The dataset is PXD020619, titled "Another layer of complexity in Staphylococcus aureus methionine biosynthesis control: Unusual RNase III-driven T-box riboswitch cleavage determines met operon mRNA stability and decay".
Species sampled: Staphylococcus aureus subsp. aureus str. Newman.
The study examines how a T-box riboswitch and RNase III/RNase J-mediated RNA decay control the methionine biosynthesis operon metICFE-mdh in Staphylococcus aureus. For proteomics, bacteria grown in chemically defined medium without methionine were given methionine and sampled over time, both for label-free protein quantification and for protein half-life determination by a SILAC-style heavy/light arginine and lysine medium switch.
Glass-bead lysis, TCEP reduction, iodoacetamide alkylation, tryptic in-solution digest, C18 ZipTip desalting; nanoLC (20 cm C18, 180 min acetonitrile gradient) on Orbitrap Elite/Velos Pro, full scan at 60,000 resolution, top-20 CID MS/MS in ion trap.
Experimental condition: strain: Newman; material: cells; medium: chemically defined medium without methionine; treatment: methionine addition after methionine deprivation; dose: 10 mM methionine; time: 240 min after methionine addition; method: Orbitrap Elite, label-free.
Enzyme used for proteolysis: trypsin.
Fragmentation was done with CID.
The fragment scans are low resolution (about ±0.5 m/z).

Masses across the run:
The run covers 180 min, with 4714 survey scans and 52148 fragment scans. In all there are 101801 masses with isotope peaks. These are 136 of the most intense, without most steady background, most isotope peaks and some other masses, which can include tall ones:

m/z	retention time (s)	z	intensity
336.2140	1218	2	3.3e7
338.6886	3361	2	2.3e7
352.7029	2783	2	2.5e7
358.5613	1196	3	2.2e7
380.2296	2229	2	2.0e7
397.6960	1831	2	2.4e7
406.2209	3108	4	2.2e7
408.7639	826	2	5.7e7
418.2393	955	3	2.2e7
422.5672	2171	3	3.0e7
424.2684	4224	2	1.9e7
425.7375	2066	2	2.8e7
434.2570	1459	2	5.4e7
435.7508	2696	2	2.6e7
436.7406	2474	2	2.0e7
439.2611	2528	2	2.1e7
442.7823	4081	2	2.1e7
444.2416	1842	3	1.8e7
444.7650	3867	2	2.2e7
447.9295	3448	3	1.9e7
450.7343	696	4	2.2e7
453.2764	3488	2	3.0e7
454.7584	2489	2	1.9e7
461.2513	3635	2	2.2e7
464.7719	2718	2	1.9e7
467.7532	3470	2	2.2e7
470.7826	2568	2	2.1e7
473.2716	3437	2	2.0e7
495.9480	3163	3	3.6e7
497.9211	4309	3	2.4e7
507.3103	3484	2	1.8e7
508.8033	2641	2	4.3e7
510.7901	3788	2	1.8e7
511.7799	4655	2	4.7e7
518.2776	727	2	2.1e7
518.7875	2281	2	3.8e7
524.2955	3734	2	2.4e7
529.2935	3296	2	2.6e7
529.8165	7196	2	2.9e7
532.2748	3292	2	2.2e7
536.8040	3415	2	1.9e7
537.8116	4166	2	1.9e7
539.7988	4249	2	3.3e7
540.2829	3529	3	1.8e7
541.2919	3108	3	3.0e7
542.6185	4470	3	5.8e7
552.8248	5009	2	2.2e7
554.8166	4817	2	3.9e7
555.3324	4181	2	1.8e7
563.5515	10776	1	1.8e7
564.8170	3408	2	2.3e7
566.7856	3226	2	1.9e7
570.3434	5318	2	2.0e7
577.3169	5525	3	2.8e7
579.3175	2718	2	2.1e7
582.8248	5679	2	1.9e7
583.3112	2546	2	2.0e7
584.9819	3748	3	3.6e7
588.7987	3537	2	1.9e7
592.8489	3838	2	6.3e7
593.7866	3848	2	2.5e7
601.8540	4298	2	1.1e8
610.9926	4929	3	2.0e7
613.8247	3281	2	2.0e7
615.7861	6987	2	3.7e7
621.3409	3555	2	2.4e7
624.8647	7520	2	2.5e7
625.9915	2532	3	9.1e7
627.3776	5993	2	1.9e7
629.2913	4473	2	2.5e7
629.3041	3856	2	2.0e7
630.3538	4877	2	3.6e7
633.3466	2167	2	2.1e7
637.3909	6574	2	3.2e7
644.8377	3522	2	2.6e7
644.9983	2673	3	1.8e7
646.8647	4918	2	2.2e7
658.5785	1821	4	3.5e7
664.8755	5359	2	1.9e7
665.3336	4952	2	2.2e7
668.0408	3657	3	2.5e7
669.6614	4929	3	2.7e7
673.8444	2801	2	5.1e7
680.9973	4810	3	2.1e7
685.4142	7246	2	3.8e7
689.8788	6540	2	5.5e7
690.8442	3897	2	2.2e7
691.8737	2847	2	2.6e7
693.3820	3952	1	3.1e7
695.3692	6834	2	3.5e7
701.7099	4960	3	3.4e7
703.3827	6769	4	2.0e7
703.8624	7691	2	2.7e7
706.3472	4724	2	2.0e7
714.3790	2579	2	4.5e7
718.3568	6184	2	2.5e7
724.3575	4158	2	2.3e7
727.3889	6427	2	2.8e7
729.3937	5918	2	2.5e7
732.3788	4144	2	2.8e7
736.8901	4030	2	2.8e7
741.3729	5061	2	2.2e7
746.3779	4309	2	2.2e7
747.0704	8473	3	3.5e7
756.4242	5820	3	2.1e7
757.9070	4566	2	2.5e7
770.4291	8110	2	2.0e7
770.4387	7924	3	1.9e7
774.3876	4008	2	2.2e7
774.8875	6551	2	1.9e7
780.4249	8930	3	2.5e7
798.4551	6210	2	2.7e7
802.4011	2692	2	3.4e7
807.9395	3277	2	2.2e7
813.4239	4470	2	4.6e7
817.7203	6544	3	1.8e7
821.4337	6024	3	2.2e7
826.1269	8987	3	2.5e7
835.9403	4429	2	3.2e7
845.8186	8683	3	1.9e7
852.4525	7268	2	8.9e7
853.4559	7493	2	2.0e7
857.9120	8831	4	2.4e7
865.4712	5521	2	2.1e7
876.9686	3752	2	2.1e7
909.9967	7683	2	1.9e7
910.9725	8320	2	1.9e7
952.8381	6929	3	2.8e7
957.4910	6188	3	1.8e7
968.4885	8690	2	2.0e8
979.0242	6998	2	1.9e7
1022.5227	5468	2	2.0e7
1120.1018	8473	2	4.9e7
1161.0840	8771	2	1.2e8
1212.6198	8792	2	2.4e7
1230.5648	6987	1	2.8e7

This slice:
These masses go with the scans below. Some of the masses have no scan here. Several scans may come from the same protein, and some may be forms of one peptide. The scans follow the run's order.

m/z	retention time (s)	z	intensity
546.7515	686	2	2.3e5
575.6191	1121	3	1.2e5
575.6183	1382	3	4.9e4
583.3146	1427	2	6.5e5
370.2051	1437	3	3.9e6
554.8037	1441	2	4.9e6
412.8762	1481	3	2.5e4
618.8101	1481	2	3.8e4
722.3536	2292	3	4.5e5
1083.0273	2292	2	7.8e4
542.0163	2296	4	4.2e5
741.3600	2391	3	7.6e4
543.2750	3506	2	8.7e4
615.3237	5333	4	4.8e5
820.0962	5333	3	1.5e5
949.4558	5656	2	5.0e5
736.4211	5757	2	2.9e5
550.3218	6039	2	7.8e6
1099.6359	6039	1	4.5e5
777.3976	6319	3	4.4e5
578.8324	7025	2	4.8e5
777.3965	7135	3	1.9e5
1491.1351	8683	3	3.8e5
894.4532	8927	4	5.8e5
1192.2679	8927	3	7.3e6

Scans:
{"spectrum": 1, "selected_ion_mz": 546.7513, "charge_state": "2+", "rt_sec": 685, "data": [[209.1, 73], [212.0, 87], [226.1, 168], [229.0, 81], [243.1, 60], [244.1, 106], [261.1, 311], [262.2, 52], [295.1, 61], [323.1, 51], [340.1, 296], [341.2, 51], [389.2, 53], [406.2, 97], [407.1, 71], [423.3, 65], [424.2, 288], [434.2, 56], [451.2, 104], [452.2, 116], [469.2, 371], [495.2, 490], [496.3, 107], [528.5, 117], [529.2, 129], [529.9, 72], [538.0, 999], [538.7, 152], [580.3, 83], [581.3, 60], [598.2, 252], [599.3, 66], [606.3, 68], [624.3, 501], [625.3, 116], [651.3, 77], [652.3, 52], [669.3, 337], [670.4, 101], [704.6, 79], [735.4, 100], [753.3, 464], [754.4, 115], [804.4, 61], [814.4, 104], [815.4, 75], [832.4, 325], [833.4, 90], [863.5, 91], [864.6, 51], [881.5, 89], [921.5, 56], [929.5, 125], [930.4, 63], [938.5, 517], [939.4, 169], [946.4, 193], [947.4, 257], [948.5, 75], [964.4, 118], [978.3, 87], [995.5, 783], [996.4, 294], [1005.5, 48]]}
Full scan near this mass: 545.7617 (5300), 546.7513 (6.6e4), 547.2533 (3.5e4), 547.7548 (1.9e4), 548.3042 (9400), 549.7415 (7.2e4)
Interpretation: PGGQEEAYNK (prob. 99%)
Protein: 6-phosphogluconate dehydrogenase, decarboxylating (gnd, P63334)
Fragment ions: [(212.0, "b3"), (243.1, "y2-H2O"), (244.1, "y2-NH3"), (261.1, "y2"), (323.1, "b4-NH3"), (340.1, "b4"), (406.2, "y3-H2O"), (424.2, "y3"), (451.2, "b5-H2O"), (452.2, "b5-NH3"), (469.2, "b5"), (495.2, "y4"), (496.3, "y4 M+1"), (538.0, "prec-H2O++"), (580.3, "b6-H2O"), (598.2, "b6"), (599.3, "b6 M+1"), (606.3, "y5-H2O"), (624.3, "y5"), (625.3, "y5 M+1"), (651.3, "b7-H2O"), (669.3, "b7"), (670.4, "b7 M+1"), (753.3, "y6"), (754.4, "y6 M+1"), (804.4, "a8"), (814.4, "b8-H2O"), (832.4, "b8"), (833.4, "b8 M+1"), (881.5, "y7"), (921.5, "y8-NH3"), (938.5, "y8"), (939.4, "y8 M+1"), (946.4, "b9"), (995.5, "y9"), (996.4, "y9 M+1")]

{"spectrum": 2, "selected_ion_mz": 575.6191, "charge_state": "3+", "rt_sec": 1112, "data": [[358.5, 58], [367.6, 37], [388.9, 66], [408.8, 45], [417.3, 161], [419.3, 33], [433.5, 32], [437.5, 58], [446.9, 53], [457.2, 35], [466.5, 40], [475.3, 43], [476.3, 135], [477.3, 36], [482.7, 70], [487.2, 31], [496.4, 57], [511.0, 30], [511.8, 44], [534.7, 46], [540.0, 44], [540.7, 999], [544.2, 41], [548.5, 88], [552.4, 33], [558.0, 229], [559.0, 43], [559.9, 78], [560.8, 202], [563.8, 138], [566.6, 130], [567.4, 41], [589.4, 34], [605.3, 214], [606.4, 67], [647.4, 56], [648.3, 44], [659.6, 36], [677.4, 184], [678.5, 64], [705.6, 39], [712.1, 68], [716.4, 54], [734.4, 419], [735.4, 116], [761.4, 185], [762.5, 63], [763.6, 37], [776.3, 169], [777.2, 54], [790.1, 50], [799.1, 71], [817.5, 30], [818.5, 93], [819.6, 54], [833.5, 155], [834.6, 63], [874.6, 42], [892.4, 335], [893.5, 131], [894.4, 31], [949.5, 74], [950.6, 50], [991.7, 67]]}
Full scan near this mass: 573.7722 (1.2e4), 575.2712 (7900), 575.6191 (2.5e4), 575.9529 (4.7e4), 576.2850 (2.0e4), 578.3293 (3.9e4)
Interpretation: SSEKTDLMVEESK(+57.02)GK (prob. 50%); alternatively SSEKTDLMVEE(+57.02)SKGK (prob. 10%); alternatively SSEKTDLMVE(+57.02)ESKGK (prob. 5%)
Protein: 6-phosphogluconate dehydrogenase, decarboxylating (gnd, P63334), if the peptide is right
Fragment ions for the leading candidate: [(417.3, "y7++"), (476.3, "y4"), (477.3, "y4 M+1"), (540.7, "y14-H2O+++"), (560.8, "b10++"), (605.3, "y5"), (606.4, "y5 M+1"), (647.4, "y11++"), (716.4, "y6-H2O"), (734.4, "y6"), (735.4, "y6 M+1"), (761.4, "b7 or b13++"), (776.3, "y13++"), (833.5, "y7"), (834.6, "y7 M+1"), (892.4, "b8"), (893.5, "b8 M+1")]

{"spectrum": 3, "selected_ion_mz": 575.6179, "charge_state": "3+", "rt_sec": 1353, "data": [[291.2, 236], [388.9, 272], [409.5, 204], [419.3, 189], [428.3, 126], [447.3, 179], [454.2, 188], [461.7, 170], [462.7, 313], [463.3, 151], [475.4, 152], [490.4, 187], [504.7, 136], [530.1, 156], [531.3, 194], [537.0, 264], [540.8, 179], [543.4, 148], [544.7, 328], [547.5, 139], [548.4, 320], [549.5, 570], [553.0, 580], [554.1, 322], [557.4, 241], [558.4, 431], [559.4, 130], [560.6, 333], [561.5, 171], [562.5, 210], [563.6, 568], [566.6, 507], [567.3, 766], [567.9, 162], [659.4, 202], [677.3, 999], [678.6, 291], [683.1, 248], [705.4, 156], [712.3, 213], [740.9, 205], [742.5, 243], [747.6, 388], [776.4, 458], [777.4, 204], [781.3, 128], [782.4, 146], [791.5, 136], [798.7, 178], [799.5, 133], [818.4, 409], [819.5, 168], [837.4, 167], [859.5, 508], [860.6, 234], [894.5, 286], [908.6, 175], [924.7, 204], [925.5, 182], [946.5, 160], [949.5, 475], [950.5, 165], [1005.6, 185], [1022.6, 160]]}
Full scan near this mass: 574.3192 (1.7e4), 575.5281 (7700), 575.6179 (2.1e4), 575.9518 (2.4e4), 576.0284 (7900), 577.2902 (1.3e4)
Interpretation: (+57.02)-SSEKTDLMVEESKGK (prob. 60%); alternatively SSE(+57.02)KTDLMVEESKGK (prob. 5%); alternatively SSEK(+57.02)TDLMVEESKGK (prob. 5%)
Protein: 6-phosphogluconate dehydrogenase, decarboxylating (gnd, P63334), if the peptide is right
Fragment ions for the leading candidate: [(388.9, "y7++"), (419.3, "y4"), (475.4, "b8++"), (531.3, "y5-NH3"), (548.4, "y5"), (677.3, "y6"), (683.1, "y12++"), (747.6, "y13++"), (776.4, "y7"), (777.4, "y7 M+1"), (818.4, "b7"), (819.5, "b7 M+1"), (949.5, "b8"), (950.5, "b8 M+1")]

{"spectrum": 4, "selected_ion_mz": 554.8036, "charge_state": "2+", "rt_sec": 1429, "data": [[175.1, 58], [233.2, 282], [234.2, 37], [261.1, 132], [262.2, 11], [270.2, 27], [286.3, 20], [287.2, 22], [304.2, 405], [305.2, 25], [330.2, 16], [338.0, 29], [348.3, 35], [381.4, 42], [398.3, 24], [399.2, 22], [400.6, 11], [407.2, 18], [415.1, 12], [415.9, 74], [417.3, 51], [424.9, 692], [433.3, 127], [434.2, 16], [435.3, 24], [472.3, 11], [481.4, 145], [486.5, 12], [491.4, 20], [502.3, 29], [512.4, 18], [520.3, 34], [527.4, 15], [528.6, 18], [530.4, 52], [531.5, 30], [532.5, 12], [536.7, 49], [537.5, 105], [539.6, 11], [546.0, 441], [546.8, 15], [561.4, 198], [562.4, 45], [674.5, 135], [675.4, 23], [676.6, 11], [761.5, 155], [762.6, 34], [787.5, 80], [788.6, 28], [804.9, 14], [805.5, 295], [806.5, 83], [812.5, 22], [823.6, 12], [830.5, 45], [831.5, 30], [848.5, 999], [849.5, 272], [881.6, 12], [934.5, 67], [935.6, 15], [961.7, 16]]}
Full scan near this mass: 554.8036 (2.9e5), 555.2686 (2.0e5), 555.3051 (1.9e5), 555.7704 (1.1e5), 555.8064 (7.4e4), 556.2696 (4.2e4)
Interpretation: FISSIKEER (prob. 99%)
Protein: 6-phosphogluconate dehydrogenase, decarboxylating (gnd, P63334)
Fragment ions: [(175.1, "y1"), (233.2, "a2"), (261.1, "b2"), (287.2, "y2-NH3"), (304.2, "y2"), (348.3, "b3"), (381.4, "y6++"), (417.3, "b4-H2O"), (424.9, "y7++"), (433.3, "y3"), (434.2, "y3 M+1"), (435.3, "b4"), (481.4, "y8++"), (520.3, "a5"), (530.4, "b5-H2O"), (546.0, "prec-H2O++"), (561.4, "y4"), (562.4, "y4 M+1"), (674.5, "y5"), (675.4, "y5 M+1"), (761.5, "y6"), (762.6, "y6 M+1"), (787.5, "b7-H2O"), (805.5, "b7"), (806.5, "b7 M+1"), (830.5, "y7-H2O"), (848.5, "y7"), (849.5, "y7 M+1"), (934.5, "b8"), (935.6, "b8 M+1")]

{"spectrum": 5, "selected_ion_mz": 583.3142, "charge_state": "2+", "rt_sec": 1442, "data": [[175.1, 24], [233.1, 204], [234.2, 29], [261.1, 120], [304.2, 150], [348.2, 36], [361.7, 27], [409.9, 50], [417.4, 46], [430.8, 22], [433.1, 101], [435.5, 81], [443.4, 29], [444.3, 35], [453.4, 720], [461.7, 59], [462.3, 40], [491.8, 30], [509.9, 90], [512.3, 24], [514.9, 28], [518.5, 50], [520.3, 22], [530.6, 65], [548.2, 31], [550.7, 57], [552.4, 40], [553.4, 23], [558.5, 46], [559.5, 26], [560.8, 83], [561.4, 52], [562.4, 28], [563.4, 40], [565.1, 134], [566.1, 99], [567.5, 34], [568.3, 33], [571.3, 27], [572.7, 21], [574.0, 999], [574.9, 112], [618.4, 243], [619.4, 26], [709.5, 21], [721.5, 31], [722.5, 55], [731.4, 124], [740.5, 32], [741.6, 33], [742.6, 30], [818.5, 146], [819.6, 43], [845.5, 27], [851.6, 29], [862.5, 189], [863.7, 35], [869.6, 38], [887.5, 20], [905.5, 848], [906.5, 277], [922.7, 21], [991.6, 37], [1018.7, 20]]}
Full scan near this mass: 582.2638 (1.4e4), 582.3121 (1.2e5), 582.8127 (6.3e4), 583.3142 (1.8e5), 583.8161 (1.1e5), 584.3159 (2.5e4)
Relative to scan 4, the neutral mass is about 57.02 Da heavier. Shared peaks include that scan's b2, b3, y1, y2 and y3. Moved by the same mass: scan 4's b7 to 862.5, b8 to 991.6, y4 to 618.4, y5 to 731.4, y6 to 818.5.
Interpretation: FISSIK(+57.02)EER (prob. 70%)
Protein: 6-phosphogluconate dehydrogenase, decarboxylating (gnd, P63334), if the peptide is right
Fragment ions: [(175.1, "y1"), (233.1, "a2"), (261.1, "b2"), (304.2, "y2"), (348.2, "b3"), (433.1, "y3"), (453.4, "y7++"), (509.9, "y8++"), (520.3, "a5"), (574.0, "prec-H2O++"), (618.4, "y4"), (619.4, "y4 M+1"), (731.4, "y5"), (818.5, "y6"), (819.6, "y6 M+1"), (845.5, "b7-NH3"), (862.5, "b7"), (863.7, "b7 M+1"), (887.5, "y7-H2O"), (905.5, "y7"), (906.5, "y7 M+1"), (991.6, "b8"), (1018.7, "y8")]

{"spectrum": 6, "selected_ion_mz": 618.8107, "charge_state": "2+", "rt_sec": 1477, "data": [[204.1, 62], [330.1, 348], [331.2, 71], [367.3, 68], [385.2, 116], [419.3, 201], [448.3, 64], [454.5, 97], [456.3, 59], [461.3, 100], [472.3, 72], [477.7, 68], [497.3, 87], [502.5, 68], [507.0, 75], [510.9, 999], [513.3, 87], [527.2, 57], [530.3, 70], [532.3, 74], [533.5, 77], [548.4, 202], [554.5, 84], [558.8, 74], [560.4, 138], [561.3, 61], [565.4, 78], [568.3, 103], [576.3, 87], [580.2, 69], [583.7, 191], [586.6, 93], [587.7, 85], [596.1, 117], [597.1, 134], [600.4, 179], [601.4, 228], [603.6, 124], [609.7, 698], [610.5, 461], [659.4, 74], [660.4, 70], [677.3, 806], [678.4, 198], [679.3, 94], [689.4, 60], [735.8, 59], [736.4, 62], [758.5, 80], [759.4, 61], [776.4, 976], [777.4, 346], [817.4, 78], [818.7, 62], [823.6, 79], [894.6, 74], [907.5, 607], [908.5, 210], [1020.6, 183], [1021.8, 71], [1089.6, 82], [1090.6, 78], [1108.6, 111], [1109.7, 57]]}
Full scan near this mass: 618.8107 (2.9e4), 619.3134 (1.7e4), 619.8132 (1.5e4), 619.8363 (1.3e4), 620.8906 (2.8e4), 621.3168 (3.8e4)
Interpretation: TDLMVEESKGK (prob. 99%)
Protein: 6-phosphogluconate dehydrogenase, decarboxylating (gnd, P63334)
Fragment ions: [(204.1, "y2"), (330.1, "b3"), (419.3, "y4"), (454.5, "y8++"), (461.3, "b4"), (510.9, "y9++"), (530.3, "y5-H2O"), (548.4, "y5"), (560.4, "b5"), (561.3, "b5 M+1"), (568.3, "y10++"), (609.7, "prec-H2O++"), (659.4, "y6-H2O"), (677.3, "y6"), (678.4, "y6 M+1"), (689.4, "b6"), (758.5, "y7-H2O"), (776.4, "y7"), (777.4, "y7 M+1"), (907.5, "y8"), (908.5, "y8 M+1"), (1020.6, "y9"), (1021.8, "y9 M+1")]

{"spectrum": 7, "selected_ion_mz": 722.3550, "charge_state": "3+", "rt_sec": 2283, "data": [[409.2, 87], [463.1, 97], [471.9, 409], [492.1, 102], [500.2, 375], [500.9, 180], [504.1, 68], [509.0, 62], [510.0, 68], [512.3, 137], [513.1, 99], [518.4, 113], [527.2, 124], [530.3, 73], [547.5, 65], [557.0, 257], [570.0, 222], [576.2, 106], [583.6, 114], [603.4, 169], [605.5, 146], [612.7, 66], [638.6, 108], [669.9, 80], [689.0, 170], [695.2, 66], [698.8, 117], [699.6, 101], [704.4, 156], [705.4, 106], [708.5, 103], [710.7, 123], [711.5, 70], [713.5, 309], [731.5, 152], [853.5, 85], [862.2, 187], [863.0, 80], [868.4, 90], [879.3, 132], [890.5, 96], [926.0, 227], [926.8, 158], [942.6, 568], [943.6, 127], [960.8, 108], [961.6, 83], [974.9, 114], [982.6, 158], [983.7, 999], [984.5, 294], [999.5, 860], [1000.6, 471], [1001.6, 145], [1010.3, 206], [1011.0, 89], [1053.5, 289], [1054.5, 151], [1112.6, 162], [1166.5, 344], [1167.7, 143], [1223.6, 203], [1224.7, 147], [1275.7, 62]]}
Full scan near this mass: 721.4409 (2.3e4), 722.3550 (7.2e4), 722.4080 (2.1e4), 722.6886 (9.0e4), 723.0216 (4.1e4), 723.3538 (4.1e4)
Interpretation: AKDGASC(+57.02)VTYIGPNGAGHYVK (prob. 99%)
Protein: 6-phosphogluconate dehydrogenase, decarboxylating (gnd, P63334)
Fragment ions: [(409.2, "y3"), (471.9, "y9++"), (500.2, "y10++"), (512.3, "b6-H2O"), (518.4, "b10-H2O++"), (527.2, "b10++"), (530.3, "b6"), (557.0, "y11++"), (603.4, "y5 or b12-H2O++"), (612.7, "b12++"), (638.6, "y12++"), (689.0, "y13++"), (713.5, "y7-H2O"), (731.5, "y7"), (862.2, "y16++"), (890.5, "b9"), (926.0, "y18++"), (942.6, "y9"), (943.6, "y9 M+1"), (960.8, "b19++"), (983.7, "y19++"), (999.5, "y10"), (1000.6, "y10 M+1"), (1010.3, "b20++"), (1053.5, "b10"), (1054.5, "b10 M+1"), (1112.6, "y11"), (1166.5, "b11"), (1167.7, "b11 M+1"), (1223.6, "b12"), (1224.7, "b12 M+1"), (1275.7, "y12")]

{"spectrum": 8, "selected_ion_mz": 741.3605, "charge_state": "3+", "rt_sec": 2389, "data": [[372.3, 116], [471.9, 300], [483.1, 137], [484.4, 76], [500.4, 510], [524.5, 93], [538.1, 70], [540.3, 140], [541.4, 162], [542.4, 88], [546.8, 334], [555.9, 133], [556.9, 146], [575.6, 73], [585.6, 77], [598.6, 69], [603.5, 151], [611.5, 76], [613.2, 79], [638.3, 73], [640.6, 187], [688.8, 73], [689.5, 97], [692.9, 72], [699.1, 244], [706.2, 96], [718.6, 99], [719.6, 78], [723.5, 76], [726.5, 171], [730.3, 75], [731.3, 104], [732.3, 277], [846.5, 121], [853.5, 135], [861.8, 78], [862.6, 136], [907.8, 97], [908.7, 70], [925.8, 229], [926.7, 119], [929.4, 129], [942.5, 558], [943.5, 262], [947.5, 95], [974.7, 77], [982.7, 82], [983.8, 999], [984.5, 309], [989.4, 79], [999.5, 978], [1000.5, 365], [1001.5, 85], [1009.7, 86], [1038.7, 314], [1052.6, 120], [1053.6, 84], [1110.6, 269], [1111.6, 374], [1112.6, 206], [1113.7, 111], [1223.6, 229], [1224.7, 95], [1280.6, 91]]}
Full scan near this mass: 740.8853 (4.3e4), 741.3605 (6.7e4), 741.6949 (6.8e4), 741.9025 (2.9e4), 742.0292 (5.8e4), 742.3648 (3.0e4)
Against scan 7, the neutral mass is about 57.02 Da heavier. Shared peaks include scan 7's y7, y9, y9++, y10, y11++, y12++, y16++ and y19++. Moved by the same mass, divided by the ion's charge: that scan's b9 to 947.5, b10 to 1110.6, b10++ to 555.9, b11 to 1223.6, b12 to 1280.6.
Interpretation: (+57.02)-AKDGASC(+57.02)VTYIGPNGAGHYVK (prob. 55%); alternatively AK(+57.02)DGASC(+57.02)VTYIGPNGAGHYVK (prob. 15%)
Protein: 6-phosphogluconate dehydrogenase, decarboxylating (gnd, P63334), if the peptide is right
Fragment ions for the leading candidate: [(372.3, "b3"), (471.9, "y9++"), (500.4, "y10++ or b5"), (555.9, "b10++"), (556.9, "y11++"), (603.5, "y5"), (638.3, "y12++"), (699.1, "y20+++"), (731.3, "y7"), (846.5, "b8"), (861.8, "y16++"), (907.8, "b18++"), (942.5, "y9"), (943.5, "y9 M+1"), (947.5, "b9"), (974.7, "y19-H2O++"), (983.8, "y19++"), (989.4, "b19++"), (999.5, "y10"), (1000.5, "y10 M+1"), (1038.7, "b20++"), (1110.6, "b10"), (1223.6, "b11"), (1224.7, "b11 M+1"), (1280.6, "b12")]

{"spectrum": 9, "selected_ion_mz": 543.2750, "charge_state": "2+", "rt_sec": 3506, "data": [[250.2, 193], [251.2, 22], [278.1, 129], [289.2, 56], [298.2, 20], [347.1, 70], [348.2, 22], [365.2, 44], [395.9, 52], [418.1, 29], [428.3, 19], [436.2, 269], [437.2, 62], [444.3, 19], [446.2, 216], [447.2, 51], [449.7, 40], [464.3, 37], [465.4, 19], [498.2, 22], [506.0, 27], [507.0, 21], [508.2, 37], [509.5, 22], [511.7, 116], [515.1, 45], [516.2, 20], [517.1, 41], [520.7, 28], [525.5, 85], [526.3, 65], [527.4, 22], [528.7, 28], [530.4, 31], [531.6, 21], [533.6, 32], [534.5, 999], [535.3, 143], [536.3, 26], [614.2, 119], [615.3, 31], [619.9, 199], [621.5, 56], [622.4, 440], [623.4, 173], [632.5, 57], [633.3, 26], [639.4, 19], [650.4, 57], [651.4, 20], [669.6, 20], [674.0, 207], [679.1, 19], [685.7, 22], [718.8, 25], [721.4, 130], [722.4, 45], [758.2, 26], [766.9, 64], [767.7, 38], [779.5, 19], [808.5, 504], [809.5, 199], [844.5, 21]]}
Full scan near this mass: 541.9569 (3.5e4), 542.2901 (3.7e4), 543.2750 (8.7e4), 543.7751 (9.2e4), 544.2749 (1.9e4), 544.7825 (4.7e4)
Interpretation: (+57.02)-GYSVSVFNR (prob. 55%)
Protein: 6-phosphogluconate dehydrogenase, decarboxylating (gnd, P63334), if the peptide is right
Fragment ions: [(250.2, "a2"), (278.1, "b2"), (289.2, "y2"), (347.1, "b3-H2O"), (365.2, "b3"), (436.2, "y3"), (437.2, "y3 M+1"), (446.2, "b4-H2O"), (447.2, "b4-H2O M+1"), (464.3, "b4"), (534.5, "prec-H2O++"), (535.3, "y4"), (536.3, "y4 M+1"), (622.4, "y5"), (623.4, "y5 M+1"), (650.4, "b6"), (651.4, "b6 M+1"), (721.4, "y6"), (722.4, "y6 M+1"), (779.5, "b7-H2O"), (808.5, "y7"), (809.5, "y7 M+1")]

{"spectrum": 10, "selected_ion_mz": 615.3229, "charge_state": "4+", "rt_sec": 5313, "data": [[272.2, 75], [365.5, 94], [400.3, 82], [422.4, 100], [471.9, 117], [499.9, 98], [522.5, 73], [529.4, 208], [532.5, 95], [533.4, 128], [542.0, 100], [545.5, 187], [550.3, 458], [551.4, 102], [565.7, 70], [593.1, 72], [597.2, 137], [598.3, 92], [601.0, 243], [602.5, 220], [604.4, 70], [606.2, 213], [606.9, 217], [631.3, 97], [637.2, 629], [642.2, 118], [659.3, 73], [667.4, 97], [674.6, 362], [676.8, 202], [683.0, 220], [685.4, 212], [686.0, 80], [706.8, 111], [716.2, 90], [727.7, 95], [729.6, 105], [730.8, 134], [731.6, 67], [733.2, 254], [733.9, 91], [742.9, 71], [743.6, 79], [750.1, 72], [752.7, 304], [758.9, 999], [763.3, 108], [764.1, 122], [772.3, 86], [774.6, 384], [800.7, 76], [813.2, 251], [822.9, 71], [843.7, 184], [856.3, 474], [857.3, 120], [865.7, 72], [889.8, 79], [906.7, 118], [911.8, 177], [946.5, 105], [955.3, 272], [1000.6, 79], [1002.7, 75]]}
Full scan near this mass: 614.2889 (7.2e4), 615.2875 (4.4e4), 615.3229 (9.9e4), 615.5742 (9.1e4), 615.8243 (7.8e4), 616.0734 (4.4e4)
Interpretation: GKNIHPTYSLEEFVNSLEKPR (prob. 99%)
Protein: 6-phosphogluconate dehydrogenase, decarboxylating (gnd, P63334)
Fragment ions: [(365.5, "y6++ or b10-H2O+++"), (400.3, "y3"), (422.4, "y7++"), (471.9, "y8++"), (499.9, "b9++"), (522.5, "a5"), (529.4, "y4"), (532.5, "b5-H2O"), (545.5, "y9++"), (550.3, "b5"), (551.4, "b5 M+1"), (637.2, "y16+++"), (674.6, "y11++"), (683.0, "y17+++"), (685.4, "b12++"), (729.6, "y6"), (750.1, "b13-H2O++"), (758.9, "b13++ or y19+++"), (774.6, "y13++"), (843.7, "y7"), (856.3, "y14++"), (865.7, "b15++"), (906.7, "y15++"), (955.3, "y16++")]

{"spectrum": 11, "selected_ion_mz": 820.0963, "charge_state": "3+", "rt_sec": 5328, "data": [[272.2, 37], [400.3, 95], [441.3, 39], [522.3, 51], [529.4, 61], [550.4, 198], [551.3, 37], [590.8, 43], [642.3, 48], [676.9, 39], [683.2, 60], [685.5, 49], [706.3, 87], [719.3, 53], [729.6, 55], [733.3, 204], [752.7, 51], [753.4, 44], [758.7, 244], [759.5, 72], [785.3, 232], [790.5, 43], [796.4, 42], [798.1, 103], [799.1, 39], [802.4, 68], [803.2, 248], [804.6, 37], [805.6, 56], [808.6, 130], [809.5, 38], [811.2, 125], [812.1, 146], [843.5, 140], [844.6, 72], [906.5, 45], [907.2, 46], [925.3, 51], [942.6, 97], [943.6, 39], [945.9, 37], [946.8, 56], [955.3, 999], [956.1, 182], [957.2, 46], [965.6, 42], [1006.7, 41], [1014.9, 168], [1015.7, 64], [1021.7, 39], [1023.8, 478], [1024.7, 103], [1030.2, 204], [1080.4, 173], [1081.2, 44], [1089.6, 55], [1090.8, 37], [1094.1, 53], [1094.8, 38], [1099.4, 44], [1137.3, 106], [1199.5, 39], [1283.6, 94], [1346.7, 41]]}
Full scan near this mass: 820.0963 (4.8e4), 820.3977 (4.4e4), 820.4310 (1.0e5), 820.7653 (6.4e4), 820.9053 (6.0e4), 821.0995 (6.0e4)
Same neutral mass as scan 10, in a different charge state and at about the same time. Recurring here: scan 10's b5, b12++, y3, y4, y7, y15++ and y16++.
Interpretation: GKNIHPTYSLEEFVNSLEKPR (prob. 99%)
Protein: 6-phosphogluconate dehydrogenase, decarboxylating (gnd, P63334)
Fragment ions: [(400.3, "y3"), (529.4, "y4"), (550.4, "b5"), (551.3, "b5 M+1"), (642.3, "y5"), (685.5, "b12++"), (758.7, "y19+++ or b13++"), (808.6, "b14++"), (843.5, "y7"), (844.6, "y7 M+1"), (906.5, "y15++"), (942.6, "y8"), (943.6, "y8 M+1"), (955.3, "y16++"), (965.6, "b17++"), (1014.9, "y17-H2O++ or y17-NH3++"), (1023.8, "y17++"), (1030.2, "b18++"), (1080.4, "y18++"), (1089.6, "y9"), (1090.8, "y9 M+1"), (1094.1, "b19++"), (1137.3, "y19++")]

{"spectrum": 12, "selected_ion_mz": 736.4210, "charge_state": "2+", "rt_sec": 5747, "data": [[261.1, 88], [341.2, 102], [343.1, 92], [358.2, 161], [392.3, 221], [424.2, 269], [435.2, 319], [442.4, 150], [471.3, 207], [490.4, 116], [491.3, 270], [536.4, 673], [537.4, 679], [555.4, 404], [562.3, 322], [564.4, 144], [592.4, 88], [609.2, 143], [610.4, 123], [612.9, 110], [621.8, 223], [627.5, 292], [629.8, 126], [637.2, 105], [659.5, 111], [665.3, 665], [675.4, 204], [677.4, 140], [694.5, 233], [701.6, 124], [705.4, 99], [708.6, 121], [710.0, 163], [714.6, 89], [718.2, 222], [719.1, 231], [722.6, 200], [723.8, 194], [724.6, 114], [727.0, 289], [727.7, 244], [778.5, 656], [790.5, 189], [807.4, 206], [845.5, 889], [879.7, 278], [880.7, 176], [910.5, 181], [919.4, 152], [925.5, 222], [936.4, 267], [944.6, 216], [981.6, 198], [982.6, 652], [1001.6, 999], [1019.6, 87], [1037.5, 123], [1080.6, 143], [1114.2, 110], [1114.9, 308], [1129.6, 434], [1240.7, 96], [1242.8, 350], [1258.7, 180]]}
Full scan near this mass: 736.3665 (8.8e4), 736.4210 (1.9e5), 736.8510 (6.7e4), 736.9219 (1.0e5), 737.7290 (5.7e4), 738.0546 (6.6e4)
Interpretation: TQQIGVIGLAVM(+57.02)GK (prob. 50%); alternatively TQQIGVIGLAVMGK(+57.02) (prob. 25%)
Protein: 6-phosphogluconate dehydrogenase, decarboxylating (gnd, P63334), if the peptide is right
Fragment ions for the leading candidate: [(341.2, "b3-NH3"), (358.2, "b3"), (392.3, "y3"), (471.3, "b4"), (491.3, "y4"), (562.3, "y5"), (627.5, "b6"), (675.4, "y6"), (727.7, "prec-H2O++"), (845.5, "y8"), (910.5, "b9"), (944.6, "y9"), (981.6, "b10"), (1001.6, "y10"), (1080.6, "b11"), (1114.9, "y11"), (1242.8, "y12")]

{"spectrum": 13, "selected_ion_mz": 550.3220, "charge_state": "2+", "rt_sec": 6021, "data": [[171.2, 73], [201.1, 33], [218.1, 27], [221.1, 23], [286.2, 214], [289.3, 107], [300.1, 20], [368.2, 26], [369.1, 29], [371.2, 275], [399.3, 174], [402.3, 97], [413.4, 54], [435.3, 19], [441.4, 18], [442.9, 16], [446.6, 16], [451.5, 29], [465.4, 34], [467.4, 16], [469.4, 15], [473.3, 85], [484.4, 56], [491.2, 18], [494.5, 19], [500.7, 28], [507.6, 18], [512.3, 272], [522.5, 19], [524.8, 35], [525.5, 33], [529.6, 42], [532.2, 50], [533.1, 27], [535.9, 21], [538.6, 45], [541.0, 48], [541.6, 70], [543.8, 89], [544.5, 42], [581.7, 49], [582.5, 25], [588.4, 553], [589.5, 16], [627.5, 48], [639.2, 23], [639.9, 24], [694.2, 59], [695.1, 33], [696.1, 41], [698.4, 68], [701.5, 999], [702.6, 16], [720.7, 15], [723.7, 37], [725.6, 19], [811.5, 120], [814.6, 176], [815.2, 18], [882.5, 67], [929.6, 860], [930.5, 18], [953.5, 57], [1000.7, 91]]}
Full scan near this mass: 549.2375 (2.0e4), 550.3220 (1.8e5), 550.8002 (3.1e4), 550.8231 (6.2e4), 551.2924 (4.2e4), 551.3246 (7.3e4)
Interpretation: VADILDAIAAK (prob. 99%)
Protein: 6-phosphogluconate dehydrogenase, decarboxylating (gnd, P63334)
Fragment ions: [(171.2, "b2"), (201.1, "y2-NH3"), (218.1, "y2"), (286.2, "b3"), (289.3, "y3"), (371.2, "a4"), (399.3, "b4"), (402.3, "y4"), (465.4, "y9++"), (473.3, "y5"), (484.4, "a5"), (512.3, "b5"), (588.4, "y6"), (589.5, "y6 M+1"), (627.5, "b6"), (698.4, "b7"), (701.5, "y7"), (702.6, "y7 M+1"), (811.5, "b8"), (814.6, "y8"), (882.5, "b9"), (929.6, "y9"), (930.5, "y9 M+1"), (953.5, "b10"), (1000.7, "y10")]

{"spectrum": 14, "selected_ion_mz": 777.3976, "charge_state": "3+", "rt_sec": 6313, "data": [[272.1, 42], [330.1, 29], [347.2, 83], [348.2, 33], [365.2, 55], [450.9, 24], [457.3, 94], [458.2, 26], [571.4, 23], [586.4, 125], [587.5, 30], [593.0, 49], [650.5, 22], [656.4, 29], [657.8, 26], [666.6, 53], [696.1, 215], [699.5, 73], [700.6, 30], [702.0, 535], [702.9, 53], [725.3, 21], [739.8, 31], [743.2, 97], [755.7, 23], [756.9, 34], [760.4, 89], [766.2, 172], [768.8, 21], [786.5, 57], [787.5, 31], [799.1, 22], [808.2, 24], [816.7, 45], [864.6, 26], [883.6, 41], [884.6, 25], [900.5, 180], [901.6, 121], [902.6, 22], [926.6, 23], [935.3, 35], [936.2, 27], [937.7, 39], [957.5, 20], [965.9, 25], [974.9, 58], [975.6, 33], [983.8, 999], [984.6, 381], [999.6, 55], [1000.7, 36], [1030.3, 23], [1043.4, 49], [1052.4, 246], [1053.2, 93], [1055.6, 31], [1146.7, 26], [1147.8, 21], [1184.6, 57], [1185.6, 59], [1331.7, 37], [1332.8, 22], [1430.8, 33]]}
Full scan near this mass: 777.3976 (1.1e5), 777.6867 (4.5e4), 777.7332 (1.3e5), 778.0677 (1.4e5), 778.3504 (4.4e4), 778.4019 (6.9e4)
Interpretation: NIHPTYSLEEFVNSLEK(+57.02)PR (prob. 80%); alternatively NIHPTYSLEEFVNSLE(+57.02)KPR (prob. 5%)
Protein: 6-phosphogluconate dehydrogenase, decarboxylating (gnd, P63334)
Fragment ions for the leading candidate: [(347.2, "b3-H2O"), (365.2, "b3"), (450.9, "y7++"), (457.3, "y3"), (458.2, "y3 M+1"), (586.4, "y4"), (587.5, "y4 M+1"), (593.0, "b10++"), (696.1, "y17-H2O+++ or y17-NH3+++"), (699.5, "y5"), (700.6, "y5 M+1"), (702.0, "y17+++"), (786.5, "y6"), (787.5, "y6 M+1"), (883.6, "y7-NH3"), (900.5, "y7"), (901.6, "y7 M+1"), (926.6, "b8"), (937.7, "b16++"), (983.8, "y16++"), (999.6, "y8"), (1000.7, "y8 M+1"), (1052.4, "y17++"), (1055.6, "b9"), (1146.7, "y9"), (1147.8, "y9 M+1"), (1184.6, "b10"), (1331.7, "b11"), (1332.8, "b11 M+1"), (1430.8, "b12")]

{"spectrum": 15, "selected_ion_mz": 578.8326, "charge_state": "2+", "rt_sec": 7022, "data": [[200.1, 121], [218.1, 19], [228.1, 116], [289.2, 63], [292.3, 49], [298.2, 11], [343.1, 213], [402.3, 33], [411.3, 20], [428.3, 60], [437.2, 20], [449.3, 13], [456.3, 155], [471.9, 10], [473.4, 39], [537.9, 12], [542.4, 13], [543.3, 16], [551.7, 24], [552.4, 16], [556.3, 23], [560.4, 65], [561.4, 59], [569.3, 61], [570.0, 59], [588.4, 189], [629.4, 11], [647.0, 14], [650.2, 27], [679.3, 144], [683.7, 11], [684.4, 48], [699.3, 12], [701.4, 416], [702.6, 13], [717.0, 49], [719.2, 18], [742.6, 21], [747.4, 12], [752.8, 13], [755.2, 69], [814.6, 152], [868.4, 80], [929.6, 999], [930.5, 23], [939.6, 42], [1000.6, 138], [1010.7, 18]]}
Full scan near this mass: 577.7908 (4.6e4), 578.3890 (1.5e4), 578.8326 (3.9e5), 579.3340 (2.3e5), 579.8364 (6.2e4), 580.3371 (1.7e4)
Relative to scan 13, this peptide measures about 57.02 Da heavier. The peaks in common include scan 13's y3, y4, y5, y6, y7, y8, y9 and y10. Shifted by that mass: scan 13's b2 to 228.1, b3 to 343.1, b4 to 456.3, b5 to 569.3, b8 to 868.4.
Interpretation: (+57.02)-VADILDAIAAK (prob. 85%)
Protein: 6-phosphogluconate dehydrogenase, decarboxylating (gnd, P63334)
Fragment ions: [(200.1, "a2 or y2-H2O"), (228.1, "b2"), (289.2, "y3"), (343.1, "b3"), (402.3, "y4"), (428.3, "a4"), (456.3, "b4"), (473.4, "y5"), (569.3, "b5"), (570.0, "prec-H2O++"), (588.4, "y6"), (701.4, "y7"), (702.6, "y7 M+1"), (814.6, "y8"), (868.4, "b8"), (929.6, "y9"), (930.5, "y9 M+1"), (939.6, "b9"), (1000.6, "y10")]

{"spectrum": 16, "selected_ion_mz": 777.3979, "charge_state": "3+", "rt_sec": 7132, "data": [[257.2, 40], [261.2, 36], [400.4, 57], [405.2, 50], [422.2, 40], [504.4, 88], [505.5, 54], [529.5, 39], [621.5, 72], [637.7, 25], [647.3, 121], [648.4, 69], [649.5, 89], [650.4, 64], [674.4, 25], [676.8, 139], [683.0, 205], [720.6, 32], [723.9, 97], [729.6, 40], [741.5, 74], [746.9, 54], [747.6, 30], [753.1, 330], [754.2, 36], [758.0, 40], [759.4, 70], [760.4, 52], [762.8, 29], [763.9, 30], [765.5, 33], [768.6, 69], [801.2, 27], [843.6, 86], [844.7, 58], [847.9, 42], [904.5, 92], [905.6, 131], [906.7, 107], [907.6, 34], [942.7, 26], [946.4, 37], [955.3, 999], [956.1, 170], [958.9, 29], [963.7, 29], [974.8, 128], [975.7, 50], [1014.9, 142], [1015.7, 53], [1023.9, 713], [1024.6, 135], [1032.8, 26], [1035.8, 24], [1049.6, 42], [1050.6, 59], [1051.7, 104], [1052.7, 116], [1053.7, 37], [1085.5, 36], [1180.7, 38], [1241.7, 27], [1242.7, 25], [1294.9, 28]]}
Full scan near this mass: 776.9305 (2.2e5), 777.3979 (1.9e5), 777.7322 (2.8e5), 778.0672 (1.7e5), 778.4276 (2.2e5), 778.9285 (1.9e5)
Interpretation: (+57.02)-NIHPTYSLEEFVNSLEKPR (prob. 45%); alternatively NIH(+57.02)PTYSLEEFVNSLEKPR (prob. 20%)
Protein: 6-phosphogluconate dehydrogenase, decarboxylating (gnd, P63334), if the peptide is right
Fragment ions for the leading candidate: [(257.2, "a2"), (400.4, "y3"), (405.2, "b3-NH3"), (422.2, "b3"), (529.5, "y4"), (621.5, "b10++"), (674.4, "y11++"), (676.8, "y17-H2O+++"), (683.0, "y17+++"), (729.6, "y6"), (843.6, "y7"), (844.7, "y7 M+1"), (942.7, "y8"), (955.3, "y16++"), (1014.9, "y17-H2O++ or y17-NH3++"), (1023.9, "y17++"), (1241.7, "b10"), (1242.7, "b10 M+1")]

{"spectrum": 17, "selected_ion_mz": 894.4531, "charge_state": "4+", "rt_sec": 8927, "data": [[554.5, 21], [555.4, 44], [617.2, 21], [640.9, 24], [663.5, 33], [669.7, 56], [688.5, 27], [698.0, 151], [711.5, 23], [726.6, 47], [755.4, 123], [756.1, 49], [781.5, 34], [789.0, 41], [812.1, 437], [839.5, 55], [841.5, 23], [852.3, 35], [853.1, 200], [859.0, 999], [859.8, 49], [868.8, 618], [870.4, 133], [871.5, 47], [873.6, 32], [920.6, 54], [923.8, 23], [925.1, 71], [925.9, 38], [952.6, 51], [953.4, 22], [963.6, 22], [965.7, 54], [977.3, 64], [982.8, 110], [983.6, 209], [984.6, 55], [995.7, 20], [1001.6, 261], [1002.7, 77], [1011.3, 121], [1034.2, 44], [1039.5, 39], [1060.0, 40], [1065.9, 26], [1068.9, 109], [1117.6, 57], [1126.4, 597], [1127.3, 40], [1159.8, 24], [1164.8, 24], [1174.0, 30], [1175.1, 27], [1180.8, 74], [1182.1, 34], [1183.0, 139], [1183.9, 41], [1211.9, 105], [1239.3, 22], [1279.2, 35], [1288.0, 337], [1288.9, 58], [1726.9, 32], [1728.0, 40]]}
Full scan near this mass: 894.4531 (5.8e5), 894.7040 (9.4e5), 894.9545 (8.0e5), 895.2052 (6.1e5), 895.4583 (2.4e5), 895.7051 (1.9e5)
Interpretation: ATDATIDSLLPLLDDGDILIDGGNTNYQDTIRR (prob. 99%)
Protein: 6-phosphogluconate dehydrogenase, decarboxylating (gnd, P63334)
Fragment ions: [(640.9, "y10++"), (688.5, "b7"), (698.0, "y12++"), (755.4, "y13++"), (812.1, "y14++"), (853.1, "y23-H2O+++ or y23-NH3+++"), (859.0, "y23+++"), (868.8, "y15++"), (870.4, "b9-H2O"), (871.5, "b9-H2O M+1"), (920.6, "b18++"), (925.1, "y16++"), (982.8, "y17++"), (983.6, "b10-H2O"), (984.6, "b10-H2O M+1"), (1001.6, "b10 or y27+++"), (1011.3, "y18++"), (1068.9, "y19++"), (1126.4, "y20++"), (1183.0, "y21++"), (1211.9, "b12"), (1239.3, "y22++"), (1288.0, "y23++"), (1726.9, "b17"), (1728.0, "b17 M+1")]

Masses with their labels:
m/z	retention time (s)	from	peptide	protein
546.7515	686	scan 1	PGGQEEAYNK	gnd
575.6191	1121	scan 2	SSEKTDLMVEESK(+57.02)GK (uncertain)	gnd, if the peptide is right
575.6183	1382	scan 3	(+57.02)-SSEKTDLMVEESKGK (uncertain)	gnd, if the peptide is right
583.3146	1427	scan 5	FISSIK(+57.02)EER (uncertain)	gnd, if the peptide is right
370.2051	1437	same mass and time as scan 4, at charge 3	FISSIKEER	gnd
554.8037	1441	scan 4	FISSIKEER	gnd
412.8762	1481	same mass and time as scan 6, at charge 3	TDLMVEESKGK	gnd
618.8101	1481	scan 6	TDLMVEESKGK	gnd
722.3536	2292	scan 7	AKDGASC(+57.02)VTYIGPNGAGHYVK	gnd
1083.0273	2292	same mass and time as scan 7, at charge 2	AKDGASC(+57.02)VTYIGPNGAGHYVK	gnd
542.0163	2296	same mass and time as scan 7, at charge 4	AKDGASC(+57.02)VTYIGPNGAGHYVK	gnd
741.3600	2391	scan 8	(+57.02)-AKDGASC(+57.02)VTYIGPNGAGHYVK (uncertain)	gnd, if the peptide is right
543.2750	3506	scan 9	(+57.02)-GYSVSVFNR (uncertain)	gnd, if the peptide is right
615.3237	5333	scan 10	GKNIHPTYSLEEFVNSLEKPR	gnd
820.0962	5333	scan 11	GKNIHPTYSLEEFVNSLEKPR	gnd
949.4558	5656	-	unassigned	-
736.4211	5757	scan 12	TQQIGVIGLAVM(+57.02)GK (only a guess)	gnd, if the peptide is right
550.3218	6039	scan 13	VADILDAIAAK	gnd
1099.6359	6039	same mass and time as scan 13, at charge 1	VADILDAIAAK	gnd
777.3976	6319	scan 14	NIHPTYSLEEFVNSLEK(+57.02)PR (site uncertain)	gnd
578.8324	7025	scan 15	(+57.02)-VADILDAIAAK	gnd
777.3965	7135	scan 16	(+57.02)-NIHPTYSLEEFVNSLEKPR (only a guess)	gnd, if the peptide is right
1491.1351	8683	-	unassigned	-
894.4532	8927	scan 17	ATDATIDSLLPLLDDGDILIDGGNTNYQDTIRR	gnd
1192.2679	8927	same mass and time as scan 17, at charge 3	ATDATIDSLLPLLDDGDILIDGGNTNYQDTIRR	gnd

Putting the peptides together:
- Scans 1, 4, 6, 7, 10, 11, 13, 14, 15 and 17: 8 peptides of 6-phosphogluconate dehydrogenase, decarboxylating (gnd, P63334). These scans cover residues 38-67, 78-110, 141-182 and 287-295 of its 468 residues. Scans 2, 3, 5, 8, 9, 12 and 16 may belong here too.